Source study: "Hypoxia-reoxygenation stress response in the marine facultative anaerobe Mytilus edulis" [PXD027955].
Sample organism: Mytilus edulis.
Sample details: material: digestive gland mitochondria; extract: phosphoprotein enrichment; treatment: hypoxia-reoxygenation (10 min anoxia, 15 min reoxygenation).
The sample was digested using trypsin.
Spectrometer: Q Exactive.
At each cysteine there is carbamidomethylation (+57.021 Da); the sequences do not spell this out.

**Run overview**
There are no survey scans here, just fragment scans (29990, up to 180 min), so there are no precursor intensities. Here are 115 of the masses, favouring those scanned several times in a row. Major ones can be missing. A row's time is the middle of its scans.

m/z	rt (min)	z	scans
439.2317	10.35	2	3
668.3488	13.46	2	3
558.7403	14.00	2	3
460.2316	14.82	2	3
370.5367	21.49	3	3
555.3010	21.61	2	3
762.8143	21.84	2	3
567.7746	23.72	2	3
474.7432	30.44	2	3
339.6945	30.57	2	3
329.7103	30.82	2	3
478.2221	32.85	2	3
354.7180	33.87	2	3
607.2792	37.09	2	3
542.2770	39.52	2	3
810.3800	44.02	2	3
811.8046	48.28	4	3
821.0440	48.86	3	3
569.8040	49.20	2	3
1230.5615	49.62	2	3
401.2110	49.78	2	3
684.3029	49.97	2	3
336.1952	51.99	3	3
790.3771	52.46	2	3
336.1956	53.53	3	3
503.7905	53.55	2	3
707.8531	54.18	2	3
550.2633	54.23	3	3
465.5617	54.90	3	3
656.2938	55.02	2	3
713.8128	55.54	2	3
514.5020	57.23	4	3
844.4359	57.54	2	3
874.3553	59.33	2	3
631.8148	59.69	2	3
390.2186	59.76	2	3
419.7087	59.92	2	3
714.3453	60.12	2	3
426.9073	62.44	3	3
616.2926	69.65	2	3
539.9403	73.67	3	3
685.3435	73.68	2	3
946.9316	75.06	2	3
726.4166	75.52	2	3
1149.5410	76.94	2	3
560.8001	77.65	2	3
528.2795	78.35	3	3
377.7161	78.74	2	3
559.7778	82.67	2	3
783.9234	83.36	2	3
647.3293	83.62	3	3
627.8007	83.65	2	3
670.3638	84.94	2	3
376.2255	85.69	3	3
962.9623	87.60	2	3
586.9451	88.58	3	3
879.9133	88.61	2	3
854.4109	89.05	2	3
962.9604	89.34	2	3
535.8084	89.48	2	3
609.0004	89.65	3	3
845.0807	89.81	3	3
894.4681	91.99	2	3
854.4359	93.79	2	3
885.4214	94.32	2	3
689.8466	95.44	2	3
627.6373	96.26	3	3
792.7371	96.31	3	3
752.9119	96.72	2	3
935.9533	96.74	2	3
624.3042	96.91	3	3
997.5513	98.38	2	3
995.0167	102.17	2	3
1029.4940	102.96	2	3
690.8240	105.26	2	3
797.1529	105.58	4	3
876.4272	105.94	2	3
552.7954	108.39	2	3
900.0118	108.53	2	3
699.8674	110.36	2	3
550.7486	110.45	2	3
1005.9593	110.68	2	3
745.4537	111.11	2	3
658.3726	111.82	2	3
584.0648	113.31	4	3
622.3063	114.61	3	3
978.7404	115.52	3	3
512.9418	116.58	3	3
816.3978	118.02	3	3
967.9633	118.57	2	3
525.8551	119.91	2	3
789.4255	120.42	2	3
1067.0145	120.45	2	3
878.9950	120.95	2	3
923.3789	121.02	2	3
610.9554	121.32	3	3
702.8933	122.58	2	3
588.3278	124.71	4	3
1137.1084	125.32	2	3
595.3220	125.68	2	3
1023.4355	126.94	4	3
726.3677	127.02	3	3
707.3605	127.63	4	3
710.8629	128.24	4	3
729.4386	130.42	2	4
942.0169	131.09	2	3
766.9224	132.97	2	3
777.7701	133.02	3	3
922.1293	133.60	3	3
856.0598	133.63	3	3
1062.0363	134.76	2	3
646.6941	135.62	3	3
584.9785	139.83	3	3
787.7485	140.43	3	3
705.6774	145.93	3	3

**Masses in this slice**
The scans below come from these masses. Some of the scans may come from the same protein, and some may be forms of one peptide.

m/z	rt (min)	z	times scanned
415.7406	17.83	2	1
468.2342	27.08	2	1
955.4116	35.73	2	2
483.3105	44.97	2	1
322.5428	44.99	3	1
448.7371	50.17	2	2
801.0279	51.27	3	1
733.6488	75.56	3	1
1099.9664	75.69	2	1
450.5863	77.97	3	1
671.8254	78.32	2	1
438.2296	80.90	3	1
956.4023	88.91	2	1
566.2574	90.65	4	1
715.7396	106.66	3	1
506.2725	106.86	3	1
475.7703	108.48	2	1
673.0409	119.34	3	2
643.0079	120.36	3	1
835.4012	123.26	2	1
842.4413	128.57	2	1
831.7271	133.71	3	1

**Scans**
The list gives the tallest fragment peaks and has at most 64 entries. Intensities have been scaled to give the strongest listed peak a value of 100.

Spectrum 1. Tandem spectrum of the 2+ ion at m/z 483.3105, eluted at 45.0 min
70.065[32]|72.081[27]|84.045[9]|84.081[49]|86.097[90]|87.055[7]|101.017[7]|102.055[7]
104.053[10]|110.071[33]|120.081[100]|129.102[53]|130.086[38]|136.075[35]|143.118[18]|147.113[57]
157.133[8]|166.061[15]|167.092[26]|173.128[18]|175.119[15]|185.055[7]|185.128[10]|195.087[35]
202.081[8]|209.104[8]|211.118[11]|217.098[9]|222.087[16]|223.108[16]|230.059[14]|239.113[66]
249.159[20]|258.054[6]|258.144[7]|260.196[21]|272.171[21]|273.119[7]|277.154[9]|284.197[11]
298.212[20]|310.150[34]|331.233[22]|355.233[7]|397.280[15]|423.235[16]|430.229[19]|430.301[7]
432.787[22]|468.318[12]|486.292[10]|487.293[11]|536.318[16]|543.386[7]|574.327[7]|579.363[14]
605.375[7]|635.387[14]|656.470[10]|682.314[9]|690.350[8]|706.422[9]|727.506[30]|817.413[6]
Best match: THAILVALK, 99%
Protein: Proteasome subunit alpha type (MEDL_52999, A0A8S3UDK6)
Labelled peaks:
* 72.081 = immonium V
* 84.081 = immonium K-NH3
* 86.097 = immonium L/I
* 110.071 = immonium H
* 129.102 = y1-H2O
* 130.086 = y1-NH3
* 147.113 = y1
* 157.133 = internal AI-CO
* 185.128 = internal AI
* 209.104 = internal HA
* 211.118 = a2
* 239.113 = b2
* 260.196 = y2
* 284.197 = internal LVA
* 298.212 = internal AIL
* 310.150 = b3
* 331.233 = y3
* 397.280 = internal AILV
* 423.235 = b4
* 430.301 = y4
* 432.787 = y8++
* 536.318 = b5
* 543.386 = y5
* 635.387 = b6
* 656.470 = y6
* 706.422 = b7
* 727.506 = y7

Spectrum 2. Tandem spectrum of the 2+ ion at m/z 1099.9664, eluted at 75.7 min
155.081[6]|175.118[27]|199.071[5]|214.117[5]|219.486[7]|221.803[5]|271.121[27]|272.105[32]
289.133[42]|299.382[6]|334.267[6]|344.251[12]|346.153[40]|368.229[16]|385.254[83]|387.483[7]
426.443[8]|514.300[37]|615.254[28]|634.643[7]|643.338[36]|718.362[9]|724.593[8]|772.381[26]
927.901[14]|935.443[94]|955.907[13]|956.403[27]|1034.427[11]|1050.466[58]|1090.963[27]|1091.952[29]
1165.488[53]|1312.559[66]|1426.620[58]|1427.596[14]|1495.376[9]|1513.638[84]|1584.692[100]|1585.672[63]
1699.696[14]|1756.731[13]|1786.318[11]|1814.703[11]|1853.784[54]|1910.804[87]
Best match: CKGPGDASNFDDYEEEPLR, 99%
Protein: cAMP-dependent protein kinase (MEDL_6156, A0A8S3Q8I4)
Labelled peaks:
* 155.081 = internal GP
* 175.118 = y1
* 271.121 = b2-H2O
* 272.105 = b2-NH3
* 289.133 = b2
* 346.153 = b3
* 368.229 = y3-NH3
* 385.254 = y3
* 514.300 = y4
* 615.254 = b6
* 643.338 = y5
* 772.381 = y6
* 935.443 = y7
* 955.907 = y17++
* 956.403 = y17++ isotope
* 1034.427 = b10
* 1050.466 = y8
* 1090.963 = prec-H2O++
* 1165.488 = y9
* 1312.559 = y10
* 1426.620 = y11
* 1513.638 = y12
* 1584.692 = y13
* 1699.696 = y14
* 1756.731 = y15
* 1814.703 = b16
* 1853.784 = y16
* 1910.804 = y17

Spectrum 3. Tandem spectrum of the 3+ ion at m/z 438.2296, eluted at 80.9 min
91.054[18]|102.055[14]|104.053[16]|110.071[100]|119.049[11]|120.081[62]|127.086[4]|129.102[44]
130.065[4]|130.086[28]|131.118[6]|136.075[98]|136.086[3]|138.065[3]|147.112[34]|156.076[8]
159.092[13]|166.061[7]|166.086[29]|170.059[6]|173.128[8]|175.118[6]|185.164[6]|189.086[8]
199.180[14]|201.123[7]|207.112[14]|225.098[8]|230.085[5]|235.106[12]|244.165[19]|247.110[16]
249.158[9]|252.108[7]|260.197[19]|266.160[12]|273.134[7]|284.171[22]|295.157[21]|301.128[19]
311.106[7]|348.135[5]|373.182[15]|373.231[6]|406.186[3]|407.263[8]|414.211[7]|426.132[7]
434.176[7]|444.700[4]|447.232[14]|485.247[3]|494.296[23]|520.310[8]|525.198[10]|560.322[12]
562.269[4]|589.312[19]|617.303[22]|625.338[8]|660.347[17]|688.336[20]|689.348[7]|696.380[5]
Best match: SERPFAMSFIK, 99%
Protein: DOCK1 (MEDL_5182, A0A8S3Q4U3)
Labelled peaks:
* 102.055 = immonium E
* 104.053 = immonium M
* 120.081 = immonium F
* 129.102 = y1-H2O
* 130.086 = y1-NH3
* 147.112 = y1
* 189.086 = a2
* 260.197 = y2
* 373.182 = b3
* 407.263 = y3
* 444.700 = b8-H2O++
* 494.296 = y4
* 589.312 = a5
* 617.303 = b5
* 625.338 = y5
* 660.347 = a6
* 688.336 = b6
* 696.380 = y6

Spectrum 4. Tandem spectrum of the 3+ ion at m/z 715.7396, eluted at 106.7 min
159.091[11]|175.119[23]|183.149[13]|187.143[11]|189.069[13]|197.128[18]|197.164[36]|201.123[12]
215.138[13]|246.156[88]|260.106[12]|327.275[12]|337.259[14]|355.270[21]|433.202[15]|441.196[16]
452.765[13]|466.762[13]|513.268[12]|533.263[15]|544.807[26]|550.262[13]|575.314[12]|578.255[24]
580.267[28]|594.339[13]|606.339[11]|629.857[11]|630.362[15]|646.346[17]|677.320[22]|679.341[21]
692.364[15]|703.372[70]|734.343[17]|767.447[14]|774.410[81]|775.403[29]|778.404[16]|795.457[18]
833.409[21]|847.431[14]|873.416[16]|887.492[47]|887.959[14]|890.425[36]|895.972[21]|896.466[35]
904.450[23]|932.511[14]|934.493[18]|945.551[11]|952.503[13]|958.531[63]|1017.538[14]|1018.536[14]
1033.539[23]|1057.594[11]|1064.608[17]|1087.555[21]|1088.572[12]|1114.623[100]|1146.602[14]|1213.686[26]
Best match: KILPIDDHVGVAIAGLTADAR, 99%
Protein: Proteasome subunit alpha type (MEDL_52999, A0A8S3UDK6)
Labelled peaks:
* 175.119 = y1
* 187.143 = internal LT-CO
* 197.128 = internal LT-H2O
* 215.138 = internal LT
* 246.156 = y2
* 327.275 = a3
* 337.259 = b3-H2O
* 355.270 = b3
* 441.196 = internal PIDD
* 466.762 = b8++
* 533.263 = y5
* 544.807 = b10++
* 578.255 = internal PIDDH
* 594.339 = b11++
* 629.857 = b12++
* 630.362 = b12++ isotope
* 646.346 = y6
* 677.320 = internal PIDDHV
* 703.372 = y7
* 774.410 = y8
* 795.457 = b7
* 887.492 = y9
* 895.972 = y18++
* 896.466 = y18++ isotope
* 932.511 = b8
* 952.503 = y19++
* 958.531 = y10
* 1057.594 = y11
* 1114.623 = y12
* 1213.686 = y13

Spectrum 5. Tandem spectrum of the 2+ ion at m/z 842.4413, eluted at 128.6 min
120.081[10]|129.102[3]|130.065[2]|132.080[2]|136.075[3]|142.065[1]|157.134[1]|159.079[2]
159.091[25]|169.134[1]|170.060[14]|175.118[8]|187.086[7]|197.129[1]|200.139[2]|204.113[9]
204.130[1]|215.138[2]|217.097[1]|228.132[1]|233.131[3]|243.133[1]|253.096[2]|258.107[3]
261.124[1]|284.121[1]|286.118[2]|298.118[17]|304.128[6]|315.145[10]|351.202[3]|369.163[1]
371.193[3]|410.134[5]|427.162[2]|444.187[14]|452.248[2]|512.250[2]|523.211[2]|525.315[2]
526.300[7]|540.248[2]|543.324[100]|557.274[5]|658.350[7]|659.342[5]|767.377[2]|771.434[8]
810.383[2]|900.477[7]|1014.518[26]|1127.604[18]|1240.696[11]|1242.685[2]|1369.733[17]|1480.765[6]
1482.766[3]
Best match: WQELLNELDPSALR, 99%
Protein: DOCK1 (MEDL_5182, A0A8S3Q4U3)
Labelled peaks:
* 159.091 = immonium W
* 175.118 = y1
* 200.139 = internal LN-CO
* 215.138 = internal EL-CO
* 228.132 = internal LN
* 243.133 = internal EL
* 258.107 = internal QE
* 298.118 = b2-NH3
* 315.145 = b2
* 371.193 = internal QEL
* 427.162 = b3-NH3
* 444.187 = b3
* 525.315 = y5-H2O
* 526.300 = y5-NH3
* 540.248 = b4-NH3
* 543.324 = y5
* 557.274 = b4
* 658.350 = y6
* 767.377 = b6-NH3
* 771.434 = y7
* 900.477 = y8
* 1014.518 = y9
* 1127.604 = y10
* 1240.696 = y11
* 1369.733 = y12
* 1480.765 = y13-NH3

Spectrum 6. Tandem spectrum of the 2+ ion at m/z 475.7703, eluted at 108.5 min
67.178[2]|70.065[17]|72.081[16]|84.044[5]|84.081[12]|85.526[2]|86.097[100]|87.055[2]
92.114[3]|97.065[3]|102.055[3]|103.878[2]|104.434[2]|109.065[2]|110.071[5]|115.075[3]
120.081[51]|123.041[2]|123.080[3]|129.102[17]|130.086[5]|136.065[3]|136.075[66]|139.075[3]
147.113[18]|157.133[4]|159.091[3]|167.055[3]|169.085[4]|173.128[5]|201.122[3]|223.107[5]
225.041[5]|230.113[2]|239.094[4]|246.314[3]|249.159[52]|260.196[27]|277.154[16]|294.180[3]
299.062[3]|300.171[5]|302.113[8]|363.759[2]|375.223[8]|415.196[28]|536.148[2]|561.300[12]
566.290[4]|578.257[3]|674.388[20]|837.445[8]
Best match: LYLWDIK, 99%
Protein: cAMP-dependent protein kinase (MEDL_6156, A0A8S3Q8I4)
Labelled peaks:
* 84.081 = immonium K-NH3
* 86.097 = immonium L/I
* 129.102 = y1-H2O
* 130.086 = y1-NH3
* 136.075 = immonium Y
* 147.113 = y1
* 159.091 = immonium W
* 249.159 = a2
* 260.196 = y2
* 277.154 = b2
* 300.171 = internal LW
* 302.113 = internal WD
* 375.223 = y3
* 415.196 = internal LWD
* 561.300 = y4
* 578.257 = internal YLWD
* 674.388 = y5
* 837.445 = y6

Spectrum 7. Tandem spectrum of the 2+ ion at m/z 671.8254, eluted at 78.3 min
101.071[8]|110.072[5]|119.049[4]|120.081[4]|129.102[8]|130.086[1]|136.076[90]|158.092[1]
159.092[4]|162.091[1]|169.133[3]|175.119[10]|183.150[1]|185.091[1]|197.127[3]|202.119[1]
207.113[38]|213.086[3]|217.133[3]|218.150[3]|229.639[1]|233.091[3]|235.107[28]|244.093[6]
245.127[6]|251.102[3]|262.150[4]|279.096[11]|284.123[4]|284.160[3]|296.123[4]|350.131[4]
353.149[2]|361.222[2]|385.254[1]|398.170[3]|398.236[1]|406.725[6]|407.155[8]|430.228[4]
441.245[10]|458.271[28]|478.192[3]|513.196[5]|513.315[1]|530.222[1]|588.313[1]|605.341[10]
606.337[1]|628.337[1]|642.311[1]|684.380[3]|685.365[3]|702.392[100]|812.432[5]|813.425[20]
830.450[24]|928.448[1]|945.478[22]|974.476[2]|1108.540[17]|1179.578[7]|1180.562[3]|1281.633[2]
Best match: YAYDQPFPVSR, 99%
Protein: Proteasome subunit alpha type (MEDL_52999, A0A8S3UDK6)
Labelled peaks:
* 101.071 = immonium Q
* 120.081 = immonium F
* 136.076 = immonium Y
* 158.092 = y1-NH3
* 169.133 = internal PV-CO
* 175.119 = y1
* 197.127 = internal PV
* 207.113 = a2
* 235.107 = b2
* 244.093 = internal DQ
* 245.127 = y2-NH3
* 251.102 = internal YD-CO
* 262.150 = y2
* 279.096 = internal YD
* 284.160 = internal PVS
* 350.131 = internal AYD
* 361.222 = y3
* 398.170 = b3
* 406.725 = y7-H2O++
* 407.155 = internal YDQ
* 441.245 = y4-NH3
* 458.271 = y4
* 478.192 = internal AYDQ
* 513.196 = b4
* 588.313 = y5-NH3
* 605.341 = y5
* 684.380 = y6-H2O
* 685.365 = y6-NH3
* 702.392 = y6
* 812.432 = y7-H2O
* 813.425 = y7-NH3
* 830.450 = y7
* 928.448 = y8-NH3
* 945.478 = y8
* 1108.540 = y9
* 1179.578 = y10

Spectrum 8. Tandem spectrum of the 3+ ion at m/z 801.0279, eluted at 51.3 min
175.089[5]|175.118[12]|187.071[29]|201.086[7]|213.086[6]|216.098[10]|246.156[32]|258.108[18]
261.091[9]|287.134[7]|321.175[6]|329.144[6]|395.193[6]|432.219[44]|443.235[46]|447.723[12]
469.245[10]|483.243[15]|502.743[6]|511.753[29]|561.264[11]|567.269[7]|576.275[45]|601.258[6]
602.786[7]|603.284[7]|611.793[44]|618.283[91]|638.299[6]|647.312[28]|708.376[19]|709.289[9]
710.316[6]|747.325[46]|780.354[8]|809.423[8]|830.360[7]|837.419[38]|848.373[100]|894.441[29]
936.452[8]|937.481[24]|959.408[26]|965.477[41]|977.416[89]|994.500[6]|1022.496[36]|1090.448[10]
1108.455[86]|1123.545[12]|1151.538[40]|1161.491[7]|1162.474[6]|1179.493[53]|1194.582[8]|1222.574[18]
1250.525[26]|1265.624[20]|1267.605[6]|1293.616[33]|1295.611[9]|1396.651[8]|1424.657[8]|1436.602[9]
Best match: TNARPPAEGAGEAAMETEGEGEAR, 99%
Protein: Proteasome subunit alpha type (MEDL_52999, A0A8S3UDK6)
Labelled peaks:
* 175.118 = y1
* 187.071 = internal EG
* 201.086 = internal AE
* 216.098 = b2
* 246.156 = y2
* 258.108 = internal AEG
* 261.091 = internal ME
* 287.134 = b3
* 329.144 = internal AEGA
* 395.193 = internal PPAE
* 432.219 = y4
* 443.235 = b4
* 447.723 = b9++
* 483.243 = b10++
* 502.743 = b11-H2O++
* 511.753 = b11++
* 561.264 = y5
* 567.269 = b12-H2O++
* 576.275 = b12++
* 601.258 = y6-NH3
* 602.786 = b13-H2O++
* 603.284 = b13-NH3++
* 611.793 = b13++
* 618.283 = y6
* 647.312 = b14++
* 708.376 = b7
* 747.325 = y7
* 809.423 = a8
* 830.360 = y8-H2O
* 837.419 = b8
* 848.373 = y8
* 894.441 = b9
* 937.481 = a10
* 959.408 = y9-H2O
* 965.477 = b10
* 977.416 = y9
* 994.500 = a11
* 1022.496 = b11
* 1090.448 = y10-H2O
* 1108.455 = y10
* 1123.545 = a12
* 1151.538 = b12
* 1161.491 = y11-H2O
* 1162.474 = y11-NH3
* 1179.493 = y11
* 1194.582 = a13
* 1222.574 = b13
* 1250.525 = y12
* 1265.624 = a14
* 1293.616 = b14
* 1424.657 = b15
* 1436.602 = y14

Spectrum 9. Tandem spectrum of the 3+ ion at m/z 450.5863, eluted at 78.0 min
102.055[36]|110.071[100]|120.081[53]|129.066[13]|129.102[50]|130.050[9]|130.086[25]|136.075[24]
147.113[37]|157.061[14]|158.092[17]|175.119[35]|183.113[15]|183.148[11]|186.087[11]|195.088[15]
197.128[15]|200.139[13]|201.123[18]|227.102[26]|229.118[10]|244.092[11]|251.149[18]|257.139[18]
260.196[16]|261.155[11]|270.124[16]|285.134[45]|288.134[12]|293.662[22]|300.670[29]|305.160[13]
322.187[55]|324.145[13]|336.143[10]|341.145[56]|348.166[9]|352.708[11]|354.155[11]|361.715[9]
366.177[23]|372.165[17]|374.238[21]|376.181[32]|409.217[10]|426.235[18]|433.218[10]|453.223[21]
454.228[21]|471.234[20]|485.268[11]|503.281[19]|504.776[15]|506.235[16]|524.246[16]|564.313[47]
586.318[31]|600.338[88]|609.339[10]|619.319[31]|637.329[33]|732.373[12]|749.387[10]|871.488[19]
Best match: LDLHGTLPENLK, 99%
Protein: ALOX5 (MEDL_18483, A0A8S3R8B0)
Labelled peaks:
* 102.055 = immonium E
* 110.071 = immonium H
* 129.102 = y1-H2O
* 130.086 = y1-NH3
* 147.113 = y1
* 201.123 = a2
* 229.118 = b2
* 260.196 = y2
* 300.670 = y5++
* 341.145 = internal PEN
* 366.177 = internal DLH
* 374.238 = y3
* 409.217 = internal LHGT
* 454.228 = internal LPEN
* 485.268 = y4-H2O
* 503.281 = y4
* 504.776 = y9++
* 600.338 = y5
* 619.319 = b6-H2O
* 637.329 = b6
* 871.488 = y8

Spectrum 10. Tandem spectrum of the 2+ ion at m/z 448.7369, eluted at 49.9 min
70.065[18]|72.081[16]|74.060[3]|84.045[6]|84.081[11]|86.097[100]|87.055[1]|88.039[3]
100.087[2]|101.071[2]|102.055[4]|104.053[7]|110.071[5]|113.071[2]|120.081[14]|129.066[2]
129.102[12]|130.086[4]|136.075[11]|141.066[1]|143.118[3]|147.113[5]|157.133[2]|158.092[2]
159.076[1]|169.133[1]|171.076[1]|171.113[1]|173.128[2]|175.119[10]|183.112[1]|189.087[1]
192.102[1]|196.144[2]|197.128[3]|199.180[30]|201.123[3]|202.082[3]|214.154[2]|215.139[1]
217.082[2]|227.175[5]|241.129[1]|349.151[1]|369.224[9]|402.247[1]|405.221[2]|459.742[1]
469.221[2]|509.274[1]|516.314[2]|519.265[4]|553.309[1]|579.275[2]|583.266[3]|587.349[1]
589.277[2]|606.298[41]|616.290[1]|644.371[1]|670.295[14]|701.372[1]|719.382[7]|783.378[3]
Best match: LLSNFM[Oxidation]R, 99%
Protein: Proteasome subunit alpha type (MEDL_52999, A0A8S3UDK6)
Labelled peaks:
* 86.097 = immonium L/I
* 87.055 = immonium N
* 104.053 = immonium M
* 120.081 = immonium F
* 158.092 = y1-NH3
* 173.128 = internal LS-CO
* 175.119 = y1
* 183.112 = internal LS-H2O
* 199.180 = a2
* 201.123 = internal LS
* 202.082 = internal SN
* 227.175 = b2
* 349.151 = internal SNF
* 405.221 = y3-CH4SO
* 469.221 = y3
* 519.265 = y4-CH4SO
* 583.266 = y4
* 606.298 = y5-CH4SO
* 670.295 = y5
* 719.382 = y6-CH4SO
* 783.378 = y6

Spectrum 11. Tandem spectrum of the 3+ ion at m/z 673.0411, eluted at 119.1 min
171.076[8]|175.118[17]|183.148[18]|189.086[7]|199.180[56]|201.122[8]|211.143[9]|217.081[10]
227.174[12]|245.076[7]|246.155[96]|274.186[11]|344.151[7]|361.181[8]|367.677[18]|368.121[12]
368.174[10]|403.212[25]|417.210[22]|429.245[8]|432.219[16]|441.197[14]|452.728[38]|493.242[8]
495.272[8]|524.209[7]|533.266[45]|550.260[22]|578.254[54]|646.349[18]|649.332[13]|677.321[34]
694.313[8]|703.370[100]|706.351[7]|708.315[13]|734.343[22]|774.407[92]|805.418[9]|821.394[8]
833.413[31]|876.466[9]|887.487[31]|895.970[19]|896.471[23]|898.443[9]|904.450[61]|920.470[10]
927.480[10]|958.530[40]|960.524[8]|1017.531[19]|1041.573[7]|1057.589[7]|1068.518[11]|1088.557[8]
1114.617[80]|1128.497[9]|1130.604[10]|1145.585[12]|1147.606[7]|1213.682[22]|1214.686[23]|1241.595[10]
Against scan 4, the neutral mass is about 128.10 Da lighter. Recurring here: scan 4's y7, y8, y9, y10, y11, y12, y13 and y18++. Shifted by that mass: that scan's b3 to 227.174 (b2 here).
Best match: ILPIDDHVGVAIAGLTADAR, 99%
Protein: Proteasome subunit alpha type (MEDL_52999, A0A8S3UDK6)
Labelled peaks:
* 175.118 = y1
* 183.148 = internal LP-CO
* 199.180 = a2
* 211.143 = internal LP
* 227.174 = b2
* 246.155 = y2
* 344.151 = y3-NH3
* 361.181 = y3
* 368.121 = internal DDH
* 432.219 = y4
* 441.197 = internal PIDD
* 533.266 = y5
* 578.254 = internal PIDDH
* 646.349 = y6
* 677.321 = internal PIDDHV
* 703.370 = y7
* 774.407 = y8
* 887.487 = y9
* 895.970 = y18++
* 896.471 = y18++ isotope
* 958.530 = y10
* 1041.573 = b10-H2O
* 1057.589 = y11
* 1114.617 = y12
* 1213.682 = y13
* 1214.686 = y13 isotope

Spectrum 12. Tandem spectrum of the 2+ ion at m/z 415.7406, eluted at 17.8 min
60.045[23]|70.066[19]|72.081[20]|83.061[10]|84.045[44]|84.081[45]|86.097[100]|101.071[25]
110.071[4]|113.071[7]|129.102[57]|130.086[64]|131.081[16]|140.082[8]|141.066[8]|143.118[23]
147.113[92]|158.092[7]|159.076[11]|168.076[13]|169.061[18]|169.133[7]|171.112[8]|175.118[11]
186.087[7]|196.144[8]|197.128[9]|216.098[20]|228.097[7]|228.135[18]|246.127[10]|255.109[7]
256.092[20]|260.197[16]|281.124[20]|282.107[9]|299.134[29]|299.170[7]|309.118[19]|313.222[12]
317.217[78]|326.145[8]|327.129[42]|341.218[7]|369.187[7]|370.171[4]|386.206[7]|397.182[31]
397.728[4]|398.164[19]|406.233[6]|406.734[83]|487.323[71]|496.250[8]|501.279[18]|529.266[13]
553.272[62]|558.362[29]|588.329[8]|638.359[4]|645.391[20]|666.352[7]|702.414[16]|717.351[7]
Best match: QGSAAVGIK, 99%
Protein: Proteasome subunit alpha type (MEDL_52999, A0A8S3UDK6)
Labelled peaks:
* 60.045 = immonium S
* 72.081 = immonium V
* 84.045 = immonium Q-NH3
* 84.081 = immonium K-NH3
* 86.097 = immonium L/I
* 101.071 = a1
* 129.102 = y1-H2O
* 130.086 = y1-NH3
* 131.081 = internal SA-CO
* 141.066 = internal SA-H2O
* 143.118 = internal AV-CO
* 147.113 = y1
* 158.092 = a2
* 159.076 = internal SA
* 168.076 = b2-H2O
* 169.061 = b2-NH3
* 171.112 = internal AV
* 186.087 = b2
* 216.098 = internal GSA
* 228.135 = internal AVG
* 255.109 = b3-H2O
* 256.092 = b3-NH3
* 260.197 = y2
* 299.170 = internal AAVG
* 317.217 = y3
* 326.145 = b4-H2O
* 327.129 = b4-NH3
* 341.218 = internal AVGI
* 397.182 = b5-H2O
* 398.164 = b5-NH3
* 406.734 = prec-H2O++
* 487.323 = y5
* 496.250 = b6-H2O
* 553.272 = b7-H2O
* 558.362 = y6
* 645.391 = y7
* 666.352 = b8-H2O
* 702.414 = y8

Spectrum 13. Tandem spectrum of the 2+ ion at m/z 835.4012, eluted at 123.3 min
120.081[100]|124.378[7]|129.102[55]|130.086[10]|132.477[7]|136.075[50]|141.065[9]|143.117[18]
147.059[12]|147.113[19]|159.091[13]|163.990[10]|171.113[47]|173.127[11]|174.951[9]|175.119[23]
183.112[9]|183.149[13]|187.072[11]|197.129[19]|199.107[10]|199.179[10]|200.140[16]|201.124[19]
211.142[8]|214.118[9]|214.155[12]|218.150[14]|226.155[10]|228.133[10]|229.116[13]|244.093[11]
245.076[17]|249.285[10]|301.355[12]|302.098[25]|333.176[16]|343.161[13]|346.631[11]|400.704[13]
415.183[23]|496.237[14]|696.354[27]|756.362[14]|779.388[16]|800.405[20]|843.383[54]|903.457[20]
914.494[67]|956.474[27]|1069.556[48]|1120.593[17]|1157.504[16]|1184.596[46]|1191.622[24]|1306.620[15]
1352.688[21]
Best match: IGEDADLLM[Oxidation]SLYDAK, 99%
Protein: DOCK1 (MEDL_5182, A0A8S3Q4U3)
Labelled peaks:
* 129.102 = y1-H2O
* 130.086 = y1-NH3
* 136.075 = immonium Y
* 143.117 = a2
* 147.113 = y1
* 171.113 = b2
* 200.140 = y2-H2O
* 201.124 = y2-NH3
* 218.150 = y2
* 302.098 = internal GED
* 333.176 = y3
* 415.183 = b4
* 496.237 = y4
* 696.354 = y6
* 779.388 = y7-CH4SO
* 843.383 = y7
* 956.474 = y8
* 1069.556 = y9
* 1120.593 = y10-CH4SO
* 1184.596 = y10
* 1191.622 = y11-CH4SO

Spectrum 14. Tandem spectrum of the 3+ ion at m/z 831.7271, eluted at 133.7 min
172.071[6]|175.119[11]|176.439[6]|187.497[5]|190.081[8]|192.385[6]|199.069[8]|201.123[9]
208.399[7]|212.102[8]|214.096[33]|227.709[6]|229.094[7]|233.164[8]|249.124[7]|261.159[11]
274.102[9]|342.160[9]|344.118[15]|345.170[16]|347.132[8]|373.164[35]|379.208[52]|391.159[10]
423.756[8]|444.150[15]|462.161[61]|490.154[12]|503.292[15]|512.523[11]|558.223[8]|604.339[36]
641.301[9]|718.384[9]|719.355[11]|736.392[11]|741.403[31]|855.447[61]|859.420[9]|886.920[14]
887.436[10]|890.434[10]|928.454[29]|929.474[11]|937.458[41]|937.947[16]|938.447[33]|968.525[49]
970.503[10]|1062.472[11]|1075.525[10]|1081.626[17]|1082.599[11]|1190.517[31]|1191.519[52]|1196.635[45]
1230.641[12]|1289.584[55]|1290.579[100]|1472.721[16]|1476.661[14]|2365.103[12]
Best match: NGN[Deamidated]GYITGDEFQDIINHTTLNR, 80%; alternatively N[Deamidated]GNGYITGDEFQDIINHTTLNR, 10%
Protein: SLC25A12_13 (MEDL_17597, A0A8S3R2V2)
Labelled peaks (best match):
* 172.071 = b2
* 175.119 = y1
* 274.102 = internal TGD
* 344.118 = b4
* 391.159 = internal FQD
* 490.154 = b5-NH3
* 503.292 = y4
* 604.339 = y5
* 736.392 = y12++
* 741.403 = y6
* 855.447 = y7
* 886.920 = y15++
* 928.454 = y16-H2O++
* 937.458 = y16++
* 968.525 = y8
* 1075.525 = y18++
* 1081.626 = y9
* 1196.635 = y10

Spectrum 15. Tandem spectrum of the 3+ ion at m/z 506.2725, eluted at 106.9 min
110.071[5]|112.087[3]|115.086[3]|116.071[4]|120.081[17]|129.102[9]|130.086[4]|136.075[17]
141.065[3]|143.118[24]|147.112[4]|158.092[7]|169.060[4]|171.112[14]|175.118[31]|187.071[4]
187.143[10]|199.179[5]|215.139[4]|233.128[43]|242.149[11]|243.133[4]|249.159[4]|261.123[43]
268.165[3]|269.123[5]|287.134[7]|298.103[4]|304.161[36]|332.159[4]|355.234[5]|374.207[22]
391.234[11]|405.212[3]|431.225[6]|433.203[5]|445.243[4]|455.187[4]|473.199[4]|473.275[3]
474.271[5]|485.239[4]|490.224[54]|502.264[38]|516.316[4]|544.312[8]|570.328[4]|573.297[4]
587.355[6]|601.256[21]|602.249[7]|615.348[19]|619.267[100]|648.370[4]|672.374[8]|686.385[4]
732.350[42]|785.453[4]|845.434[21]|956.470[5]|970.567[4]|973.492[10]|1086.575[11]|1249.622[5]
Best match: VAPYLQLIEGEER, 99%
Protein: Proteasome subunit alpha type (MEDL_52999, A0A8S3UDK6)
Labelled peaks:
* 112.087 = immonium R-NH3
* 136.075 = immonium Y
* 143.118 = a2
* 158.092 = y1-NH3
* 169.060 = internal EG-H2O
* 171.112 = b2
* 175.118 = y1
* 187.071 = internal EG
* 215.139 = internal IE-CO
* 233.128 = internal PY-CO
* 242.149 = internal LQ
* 243.133 = internal IE
* 261.123 = internal PY
* 268.165 = b3
* 287.134 = y2-NH3
* 304.161 = y2
* 332.159 = internal APY
* 355.234 = internal LQL
* 374.207 = internal PYL
* 405.212 = internal YLQ
* 431.225 = b4
* 433.203 = y3
* 445.243 = internal APYL
* 473.199 = y4-NH3
* 490.224 = y4
* 502.264 = internal PYLQ
* 516.316 = a5
* 544.312 = b5
* 601.256 = y5-H2O
* 615.348 = internal PYLQL
* 619.267 = y5
* 672.374 = b6
* 732.350 = y6
* 785.453 = b7
* 845.434 = y7
* 956.470 = y8-NH3
* 973.492 = y8
* 1086.575 = y9

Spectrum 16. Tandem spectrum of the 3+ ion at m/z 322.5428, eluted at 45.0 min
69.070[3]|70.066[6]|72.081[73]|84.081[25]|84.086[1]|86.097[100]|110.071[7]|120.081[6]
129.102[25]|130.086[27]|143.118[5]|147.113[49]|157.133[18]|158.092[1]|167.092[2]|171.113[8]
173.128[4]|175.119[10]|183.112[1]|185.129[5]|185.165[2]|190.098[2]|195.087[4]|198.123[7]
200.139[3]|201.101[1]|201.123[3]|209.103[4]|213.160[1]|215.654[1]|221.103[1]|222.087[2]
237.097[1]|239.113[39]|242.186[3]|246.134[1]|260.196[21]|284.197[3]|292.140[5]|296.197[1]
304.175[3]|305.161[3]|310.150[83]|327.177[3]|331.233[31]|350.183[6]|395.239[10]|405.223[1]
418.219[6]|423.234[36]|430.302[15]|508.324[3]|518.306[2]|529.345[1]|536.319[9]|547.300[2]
The same neutral mass as scan 1, in a different charge state and at about the same time. Shared peaks include scan 1's b2, b3, b4, b5, y1, y2, y3 and y4.
Best match: THAILVALK, 99%
Protein: Proteasome subunit alpha type (MEDL_52999, A0A8S3UDK6)
Labelled peaks:
* 72.081 = immonium V
* 84.081 = immonium K-NH3
* 86.097 = immonium L/I
* 110.071 = immonium H
* 129.102 = y1-H2O
* 130.086 = y1-NH3
* 143.118 = internal VA-CO
* 147.113 = y1
* 157.133 = internal AI-CO
* 171.113 = internal VA
* 185.129 = internal AI
* 185.165 = internal LV-CO
* 209.103 = internal HA
* 213.160 = internal LV
* 215.654 = y4++
* 221.103 = b2-H2O
* 239.113 = b2
* 242.186 = y2-H2O
* 260.196 = y2
* 284.197 = internal LVA
* 292.140 = b3-H2O
* 310.150 = b3
* 331.233 = y3
* 395.239 = a4
* 405.223 = b4-H2O
* 423.234 = b4
* 430.302 = y4
* 508.324 = a5
* 518.306 = b5-H2O
* 536.319 = b5

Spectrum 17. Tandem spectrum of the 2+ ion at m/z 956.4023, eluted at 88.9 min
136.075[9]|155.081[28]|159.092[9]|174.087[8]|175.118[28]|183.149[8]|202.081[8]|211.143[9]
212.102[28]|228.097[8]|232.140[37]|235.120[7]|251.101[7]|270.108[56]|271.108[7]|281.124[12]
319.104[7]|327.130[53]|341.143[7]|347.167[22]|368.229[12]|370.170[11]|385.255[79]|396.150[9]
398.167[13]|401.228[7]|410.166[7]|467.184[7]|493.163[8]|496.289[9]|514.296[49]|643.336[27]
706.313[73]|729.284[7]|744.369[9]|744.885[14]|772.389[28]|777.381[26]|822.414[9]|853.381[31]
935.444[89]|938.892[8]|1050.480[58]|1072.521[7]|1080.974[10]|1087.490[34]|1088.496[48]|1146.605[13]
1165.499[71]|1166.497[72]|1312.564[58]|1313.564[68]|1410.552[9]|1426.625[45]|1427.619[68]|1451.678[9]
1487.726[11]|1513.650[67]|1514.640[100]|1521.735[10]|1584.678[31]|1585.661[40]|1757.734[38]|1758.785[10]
Best match: GPGDASNFDDYEEEPLR at M+1, 85%
Protein: cAMP-dependent protein kinase (MEDL_6156, A0A8S3Q8I4)
Labelled peaks:
* 136.075 = immonium Y
* 155.081 = b2
* 174.087 = internal SN-CO
* 175.118 = y1
* 183.149 = internal PL-CO
* 202.081 = internal SN
* 211.143 = internal PL
* 212.102 = b3
* 270.108 = internal PGD
* 327.130 = b4
* 341.143 = internal PGDA
* 368.229 = y3-NH3
* 370.170 = a5
* 385.255 = y3
* 398.167 = b5
* 467.184 = b6-H2O
* 496.289 = y4-H2O
* 514.296 = y4
* 643.336 = y5
* 729.284 = b8-NH3
* 772.389 = y6
* 935.444 = y7
* 1050.480 = y8
* 1165.499 = y9
* 1166.497 = y9 isotope
* 1312.564 = y10
* 1313.564 = y10 isotope
* 1513.650 = y12
* 1514.640 = y12 isotope
* 1584.678 = y13

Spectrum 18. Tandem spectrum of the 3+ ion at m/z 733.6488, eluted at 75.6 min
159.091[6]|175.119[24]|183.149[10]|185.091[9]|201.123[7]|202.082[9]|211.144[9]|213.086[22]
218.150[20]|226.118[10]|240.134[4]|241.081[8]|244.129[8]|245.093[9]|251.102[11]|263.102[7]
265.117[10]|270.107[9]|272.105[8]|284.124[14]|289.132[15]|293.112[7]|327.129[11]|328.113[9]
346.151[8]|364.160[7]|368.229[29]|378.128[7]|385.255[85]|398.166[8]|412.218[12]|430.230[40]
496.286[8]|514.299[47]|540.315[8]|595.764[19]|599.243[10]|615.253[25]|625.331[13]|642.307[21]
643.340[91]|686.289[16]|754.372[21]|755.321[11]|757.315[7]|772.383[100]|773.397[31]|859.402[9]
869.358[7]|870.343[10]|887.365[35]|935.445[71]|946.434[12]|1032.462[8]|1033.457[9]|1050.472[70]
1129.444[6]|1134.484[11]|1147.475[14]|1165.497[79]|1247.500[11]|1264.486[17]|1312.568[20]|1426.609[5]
Same neutral mass as scan 2, at another charge and at about the same time. Shared peaks include that scan's y4, y5, y6, y7, y8, y9, y10 and y11.
Best match: CKGPGDASNFDDYEEEPLR, 99%
Protein: cAMP-dependent protein kinase (MEDL_6156, A0A8S3Q8I4)
Labelled peaks:
* 175.119 = y1
* 183.149 = internal PL-CO
* 202.082 = internal SN
* 211.144 = internal PL
* 263.102 = internal FD
* 265.117 = internal YE-CO
* 270.107 = internal PGD
* 272.105 = b2-NH3
* 289.132 = b2
* 293.112 = internal YE
* 327.129 = internal GPGD
* 346.151 = b3
* 368.229 = y3-NH3
* 378.128 = internal FDD
* 385.255 = y3
* 496.286 = y4-H2O
* 514.299 = y4
* 615.253 = b6
* 625.331 = y5-H2O
* 643.340 = y5
* 686.289 = b7
* 754.372 = y6-H2O
* 772.383 = y6
* 869.358 = b9-H2O
* 870.343 = b9-NH3
* 887.365 = b9
* 935.445 = y7
* 1032.462 = y8-H2O
* 1033.457 = y8-H2O isotope
* 1050.472 = y8
* 1165.497 = y9
* 1264.486 = b12
* 1312.568 = y10
* 1426.609 = y11

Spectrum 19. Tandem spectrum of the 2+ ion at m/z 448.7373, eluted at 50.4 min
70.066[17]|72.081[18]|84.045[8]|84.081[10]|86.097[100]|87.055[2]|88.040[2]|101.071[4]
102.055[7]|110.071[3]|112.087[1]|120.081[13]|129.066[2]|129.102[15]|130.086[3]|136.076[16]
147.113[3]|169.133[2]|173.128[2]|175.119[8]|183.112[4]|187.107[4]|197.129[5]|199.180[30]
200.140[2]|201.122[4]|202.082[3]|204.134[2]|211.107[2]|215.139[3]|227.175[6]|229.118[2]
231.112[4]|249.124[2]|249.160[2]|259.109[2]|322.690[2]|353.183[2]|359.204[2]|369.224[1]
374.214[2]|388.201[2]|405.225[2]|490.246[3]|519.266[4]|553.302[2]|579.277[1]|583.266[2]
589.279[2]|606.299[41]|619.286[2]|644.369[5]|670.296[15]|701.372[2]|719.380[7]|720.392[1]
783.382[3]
The same precursor as scan 10. Recurring here: scan 10's b2, y1, y4, y5 and y6.
Best match: LLSNFM[Oxidation]R, 95%
Protein: Proteasome subunit alpha type (MEDL_52999, A0A8S3UDK6)
Labelled peaks:
* 86.097 = immonium L/I
* 87.055 = immonium N
* 112.087 = immonium R-NH3
* 120.081 = immonium F
* 173.128 = internal LS-CO
* 175.119 = y1
* 183.112 = internal LS-H2O
* 199.180 = a2
* 201.122 = internal LS
* 202.082 = internal SN
* 227.175 = b2
* 405.225 = y3-CH4SO
* 519.266 = y4-CH4SO
* 583.266 = y4
* 606.299 = y5-CH4SO
* 670.296 = y5
* 719.380 = y6-CH4SO
* 783.382 = y6

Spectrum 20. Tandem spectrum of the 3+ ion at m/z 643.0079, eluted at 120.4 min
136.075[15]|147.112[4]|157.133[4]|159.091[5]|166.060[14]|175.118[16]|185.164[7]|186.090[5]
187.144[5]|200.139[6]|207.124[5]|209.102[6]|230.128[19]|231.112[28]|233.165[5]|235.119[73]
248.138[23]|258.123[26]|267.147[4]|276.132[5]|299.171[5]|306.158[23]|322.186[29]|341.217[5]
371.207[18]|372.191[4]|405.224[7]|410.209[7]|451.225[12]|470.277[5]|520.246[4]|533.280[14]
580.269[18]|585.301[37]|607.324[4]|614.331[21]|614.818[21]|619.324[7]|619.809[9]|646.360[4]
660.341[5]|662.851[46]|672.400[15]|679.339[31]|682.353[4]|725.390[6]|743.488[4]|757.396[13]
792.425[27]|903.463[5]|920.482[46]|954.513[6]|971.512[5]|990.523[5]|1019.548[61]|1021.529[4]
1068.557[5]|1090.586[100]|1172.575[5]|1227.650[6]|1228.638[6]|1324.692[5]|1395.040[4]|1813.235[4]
Best match: QFIVDPHAVQIVEEFR, 99%
Protein: ALOX5 (MEDL_18483, A0A8S3R8B0)
Labelled peaks:
* 175.118 = y1
* 207.124 = internal PH-CO
* 209.102 = internal HA
* 235.119 = internal PH
* 248.138 = a2
* 258.123 = b2-H2O
* 276.132 = b2
* 299.171 = internal AVQ
* 322.186 = y2
* 341.217 = internal VQI
* 371.207 = b3-H2O
* 372.191 = b3-NH3
* 405.224 = internal PHAV
* 410.209 = b7-H2O++
* 451.225 = y3
* 470.277 = b4-H2O
* 533.280 = internal PHAVQ
* 580.269 = y4
* 585.301 = b5-H2O
* 614.331 = y10++
* 646.360 = internal PHAVQI
* 662.851 = y11++
* 679.339 = y5
* 682.353 = b6-H2O
* 792.425 = y6
* 903.463 = y7-NH3
* 920.482 = y7
* 1019.548 = y8
* 1090.586 = y9
* 1227.650 = y10
* 1324.692 = y11

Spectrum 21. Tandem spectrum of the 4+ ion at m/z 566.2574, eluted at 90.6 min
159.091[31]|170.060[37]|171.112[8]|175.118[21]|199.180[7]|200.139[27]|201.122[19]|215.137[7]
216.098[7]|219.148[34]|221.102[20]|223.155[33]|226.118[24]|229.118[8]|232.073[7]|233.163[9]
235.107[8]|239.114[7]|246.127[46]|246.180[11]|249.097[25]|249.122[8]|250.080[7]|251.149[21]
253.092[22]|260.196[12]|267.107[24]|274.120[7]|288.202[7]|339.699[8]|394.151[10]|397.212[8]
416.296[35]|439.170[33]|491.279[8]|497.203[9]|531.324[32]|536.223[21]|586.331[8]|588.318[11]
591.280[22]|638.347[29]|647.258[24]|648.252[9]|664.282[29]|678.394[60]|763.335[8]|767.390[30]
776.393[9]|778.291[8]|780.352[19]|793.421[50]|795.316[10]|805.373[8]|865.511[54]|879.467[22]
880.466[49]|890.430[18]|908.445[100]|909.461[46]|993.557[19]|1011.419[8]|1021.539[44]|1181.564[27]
Best match: WDHPQMNTACLDDFDRIK, 99%
Protein: cAMP-dependent protein kinase (MEDL_6156, A0A8S3Q8I4)
Labelled peaks:
* 159.091 = immonium W
* 200.139 = y3-NH3++
* 201.122 = internal LD-CO
* 216.098 = internal NT
* 226.118 = internal PQ
* 229.118 = internal LD
* 232.073 = internal AC
* 253.092 = internal DH
* 260.196 = y2
* 274.120 = a2
* 339.699 = y5++
* 397.212 = y6++
* 416.296 = y3
* 439.170 = b3
* 497.203 = b8-NH3++
* 531.324 = y4
* 536.223 = b4
* 591.280 = y9++
* 647.258 = b5-NH3
* 664.282 = b5
* 678.394 = y5
* 776.393 = y6-NH3
* 778.291 = b6-NH3
* 793.421 = y6
* 795.316 = b6
* 890.430 = y7-H2O
* 908.445 = y7
* 1021.539 = y8
* 1181.564 = y9

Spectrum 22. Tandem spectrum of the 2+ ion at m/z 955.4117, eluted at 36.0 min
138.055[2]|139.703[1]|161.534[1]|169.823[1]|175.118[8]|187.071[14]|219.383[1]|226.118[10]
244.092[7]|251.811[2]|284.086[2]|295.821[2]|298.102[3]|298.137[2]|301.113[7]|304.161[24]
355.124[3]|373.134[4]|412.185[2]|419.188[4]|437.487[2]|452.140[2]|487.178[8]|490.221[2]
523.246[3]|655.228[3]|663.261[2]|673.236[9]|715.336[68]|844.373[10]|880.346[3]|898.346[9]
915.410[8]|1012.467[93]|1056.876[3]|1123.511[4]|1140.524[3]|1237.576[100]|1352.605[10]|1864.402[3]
Best match: GEGEGQDPQPAEPQADER, 99%
Protein: Proteasome subunit alpha type (MEDL_52999, A0A8S3UDK6)
Labelled peaks:
* 175.118 = y1
* 187.071 = b2
* 226.118 = internal PQ
* 244.092 = b3
* 298.137 = internal PAE
* 301.113 = internal GQD
* 304.161 = y2
* 355.124 = b4-H2O
* 373.134 = b4
* 419.188 = y3
* 490.221 = y4
* 523.246 = internal PQPAE
* 655.228 = b7-H2O
* 673.236 = b7
* 715.336 = y6
* 844.373 = y7
* 880.346 = b9-H2O
* 898.346 = b9
* 915.410 = y8
* 1012.467 = y9
* 1140.524 = y10
* 1237.576 = y11
* 1352.605 = y12

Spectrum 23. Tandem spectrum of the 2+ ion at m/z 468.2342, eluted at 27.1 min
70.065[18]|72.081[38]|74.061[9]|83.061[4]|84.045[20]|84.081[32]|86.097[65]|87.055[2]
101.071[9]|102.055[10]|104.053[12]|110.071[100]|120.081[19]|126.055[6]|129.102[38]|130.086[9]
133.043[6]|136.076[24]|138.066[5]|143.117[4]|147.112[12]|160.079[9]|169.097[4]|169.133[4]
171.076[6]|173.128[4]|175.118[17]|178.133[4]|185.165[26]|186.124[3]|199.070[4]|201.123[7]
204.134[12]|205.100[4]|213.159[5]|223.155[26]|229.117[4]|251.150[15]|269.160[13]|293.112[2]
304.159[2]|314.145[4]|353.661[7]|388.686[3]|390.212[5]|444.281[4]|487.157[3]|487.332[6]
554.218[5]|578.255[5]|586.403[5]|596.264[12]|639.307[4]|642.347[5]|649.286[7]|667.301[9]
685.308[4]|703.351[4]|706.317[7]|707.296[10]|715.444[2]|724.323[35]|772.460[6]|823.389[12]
Best match: HIEESAHL, 90%
Protein: Uncharacterized protein (MEDL_33236, A0A8S3SGX1)
Labelled peaks:
* 84.045 = immonium E-H2O
* 86.097 = immonium L/I
* 102.055 = immonium E
* 110.071 = immonium H
* 223.155 = a2
* 251.150 = b2
* 269.160 = y2
* 578.255 = b5-H2O
* 596.264 = b5
* 639.307 = a6
* 649.286 = b6-H2O
* 667.301 = b6
* 685.308 = y6

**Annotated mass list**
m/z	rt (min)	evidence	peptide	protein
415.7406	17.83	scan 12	QGSAAVGIK	Proteasome subunit alpha type (A0A8S3UDK6)
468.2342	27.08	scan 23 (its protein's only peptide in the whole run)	HIEESAHL	Uncharacterized protein (A0A8S3SGX1) (rests on one peptide)
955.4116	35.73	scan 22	GEGEGQDPQPAEPQADER	Proteasome subunit alpha type (A0A8S3UDK6)
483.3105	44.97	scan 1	THAILVALK	Proteasome subunit alpha type (A0A8S3UDK6)
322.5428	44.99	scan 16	THAILVALK	Proteasome subunit alpha type (A0A8S3UDK6)
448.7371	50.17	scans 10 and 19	LLSNFM[Oxidation]R	Proteasome subunit alpha type (A0A8S3UDK6)
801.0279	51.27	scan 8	TNARPPAEGAGEAAMETEGEGEAR	Proteasome subunit alpha type (A0A8S3UDK6)
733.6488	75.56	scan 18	CKGPGDASNFDDYEEEPLR	cAMP-dependent protein kinase (A0A8S3Q8I4)
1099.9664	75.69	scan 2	CKGPGDASNFDDYEEEPLR	cAMP-dependent protein kinase (A0A8S3Q8I4)
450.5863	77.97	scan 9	LDLHGTLPENLK	ALOX5 (A0A8S3R8B0)
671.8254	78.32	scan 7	YAYDQPFPVSR	Proteasome subunit alpha type (A0A8S3UDK6)
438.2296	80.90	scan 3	SERPFAMSFIK	DOCK1 (A0A8S3Q4U3)
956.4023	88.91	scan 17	GPGDASNFDDYEEEPLR at M+1	cAMP-dependent protein kinase (A0A8S3Q8I4)
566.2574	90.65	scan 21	WDHPQMNTACLDDFDRIK	cAMP-dependent protein kinase (A0A8S3Q8I4)
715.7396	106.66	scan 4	KILPIDDHVGVAIAGLTADAR	Proteasome subunit alpha type (A0A8S3UDK6)
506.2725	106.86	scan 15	VAPYLQLIEGEER	Proteasome subunit alpha type (A0A8S3UDK6)
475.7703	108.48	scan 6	LYLWDIK	cAMP-dependent protein kinase (A0A8S3Q8I4)
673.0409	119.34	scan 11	ILPIDDHVGVAIAGLTADAR	Proteasome subunit alpha type (A0A8S3UDK6)
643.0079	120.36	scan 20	QFIVDPHAVQIVEEFR	ALOX5 (A0A8S3R8B0)
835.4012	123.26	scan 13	IGEDADLLM[Oxidation]SLYDAK	DOCK1 (A0A8S3Q4U3)
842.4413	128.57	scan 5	WQELLNELDPSALR	DOCK1 (A0A8S3Q4U3)
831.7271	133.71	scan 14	NGN[Deamidated]GYITGDEFQDIINHTTLNR (uncertain)	SLC25A12_13 (A0A8S3R2V2)

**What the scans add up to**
- Scans 1, 4, 7, 8, 10, 11, 12, 15, 16, 19 and 22: 9 peptides of Proteasome subunit alpha type (MEDL_52999, A0A8S3UDK6). These scans cover residues 31-39, 42-50, 62-89, 97-107 and 229-283 of its 286 residues.
- Scans 2, 6, 17, 18 and 21: 4 peptides of cAMP-dependent protein kinase (MEDL_6156, A0A8S3Q8I4). These scans cover residues 75-81, 95-112 and 383-401 of its 415 residues.
- Scans 3, 5 and 13: 3 peptides of DOCK1 (MEDL_5182, A0A8S3Q4U3). These scans cover residues 250-264, 540-550 and 641-654 of its 675 residues.
- Scans 9 and 20: 2 peptides of ALOX5 (MEDL_18483, A0A8S3R8B0). These scans cover residues 441-452 and 622-637 of its 672 residues.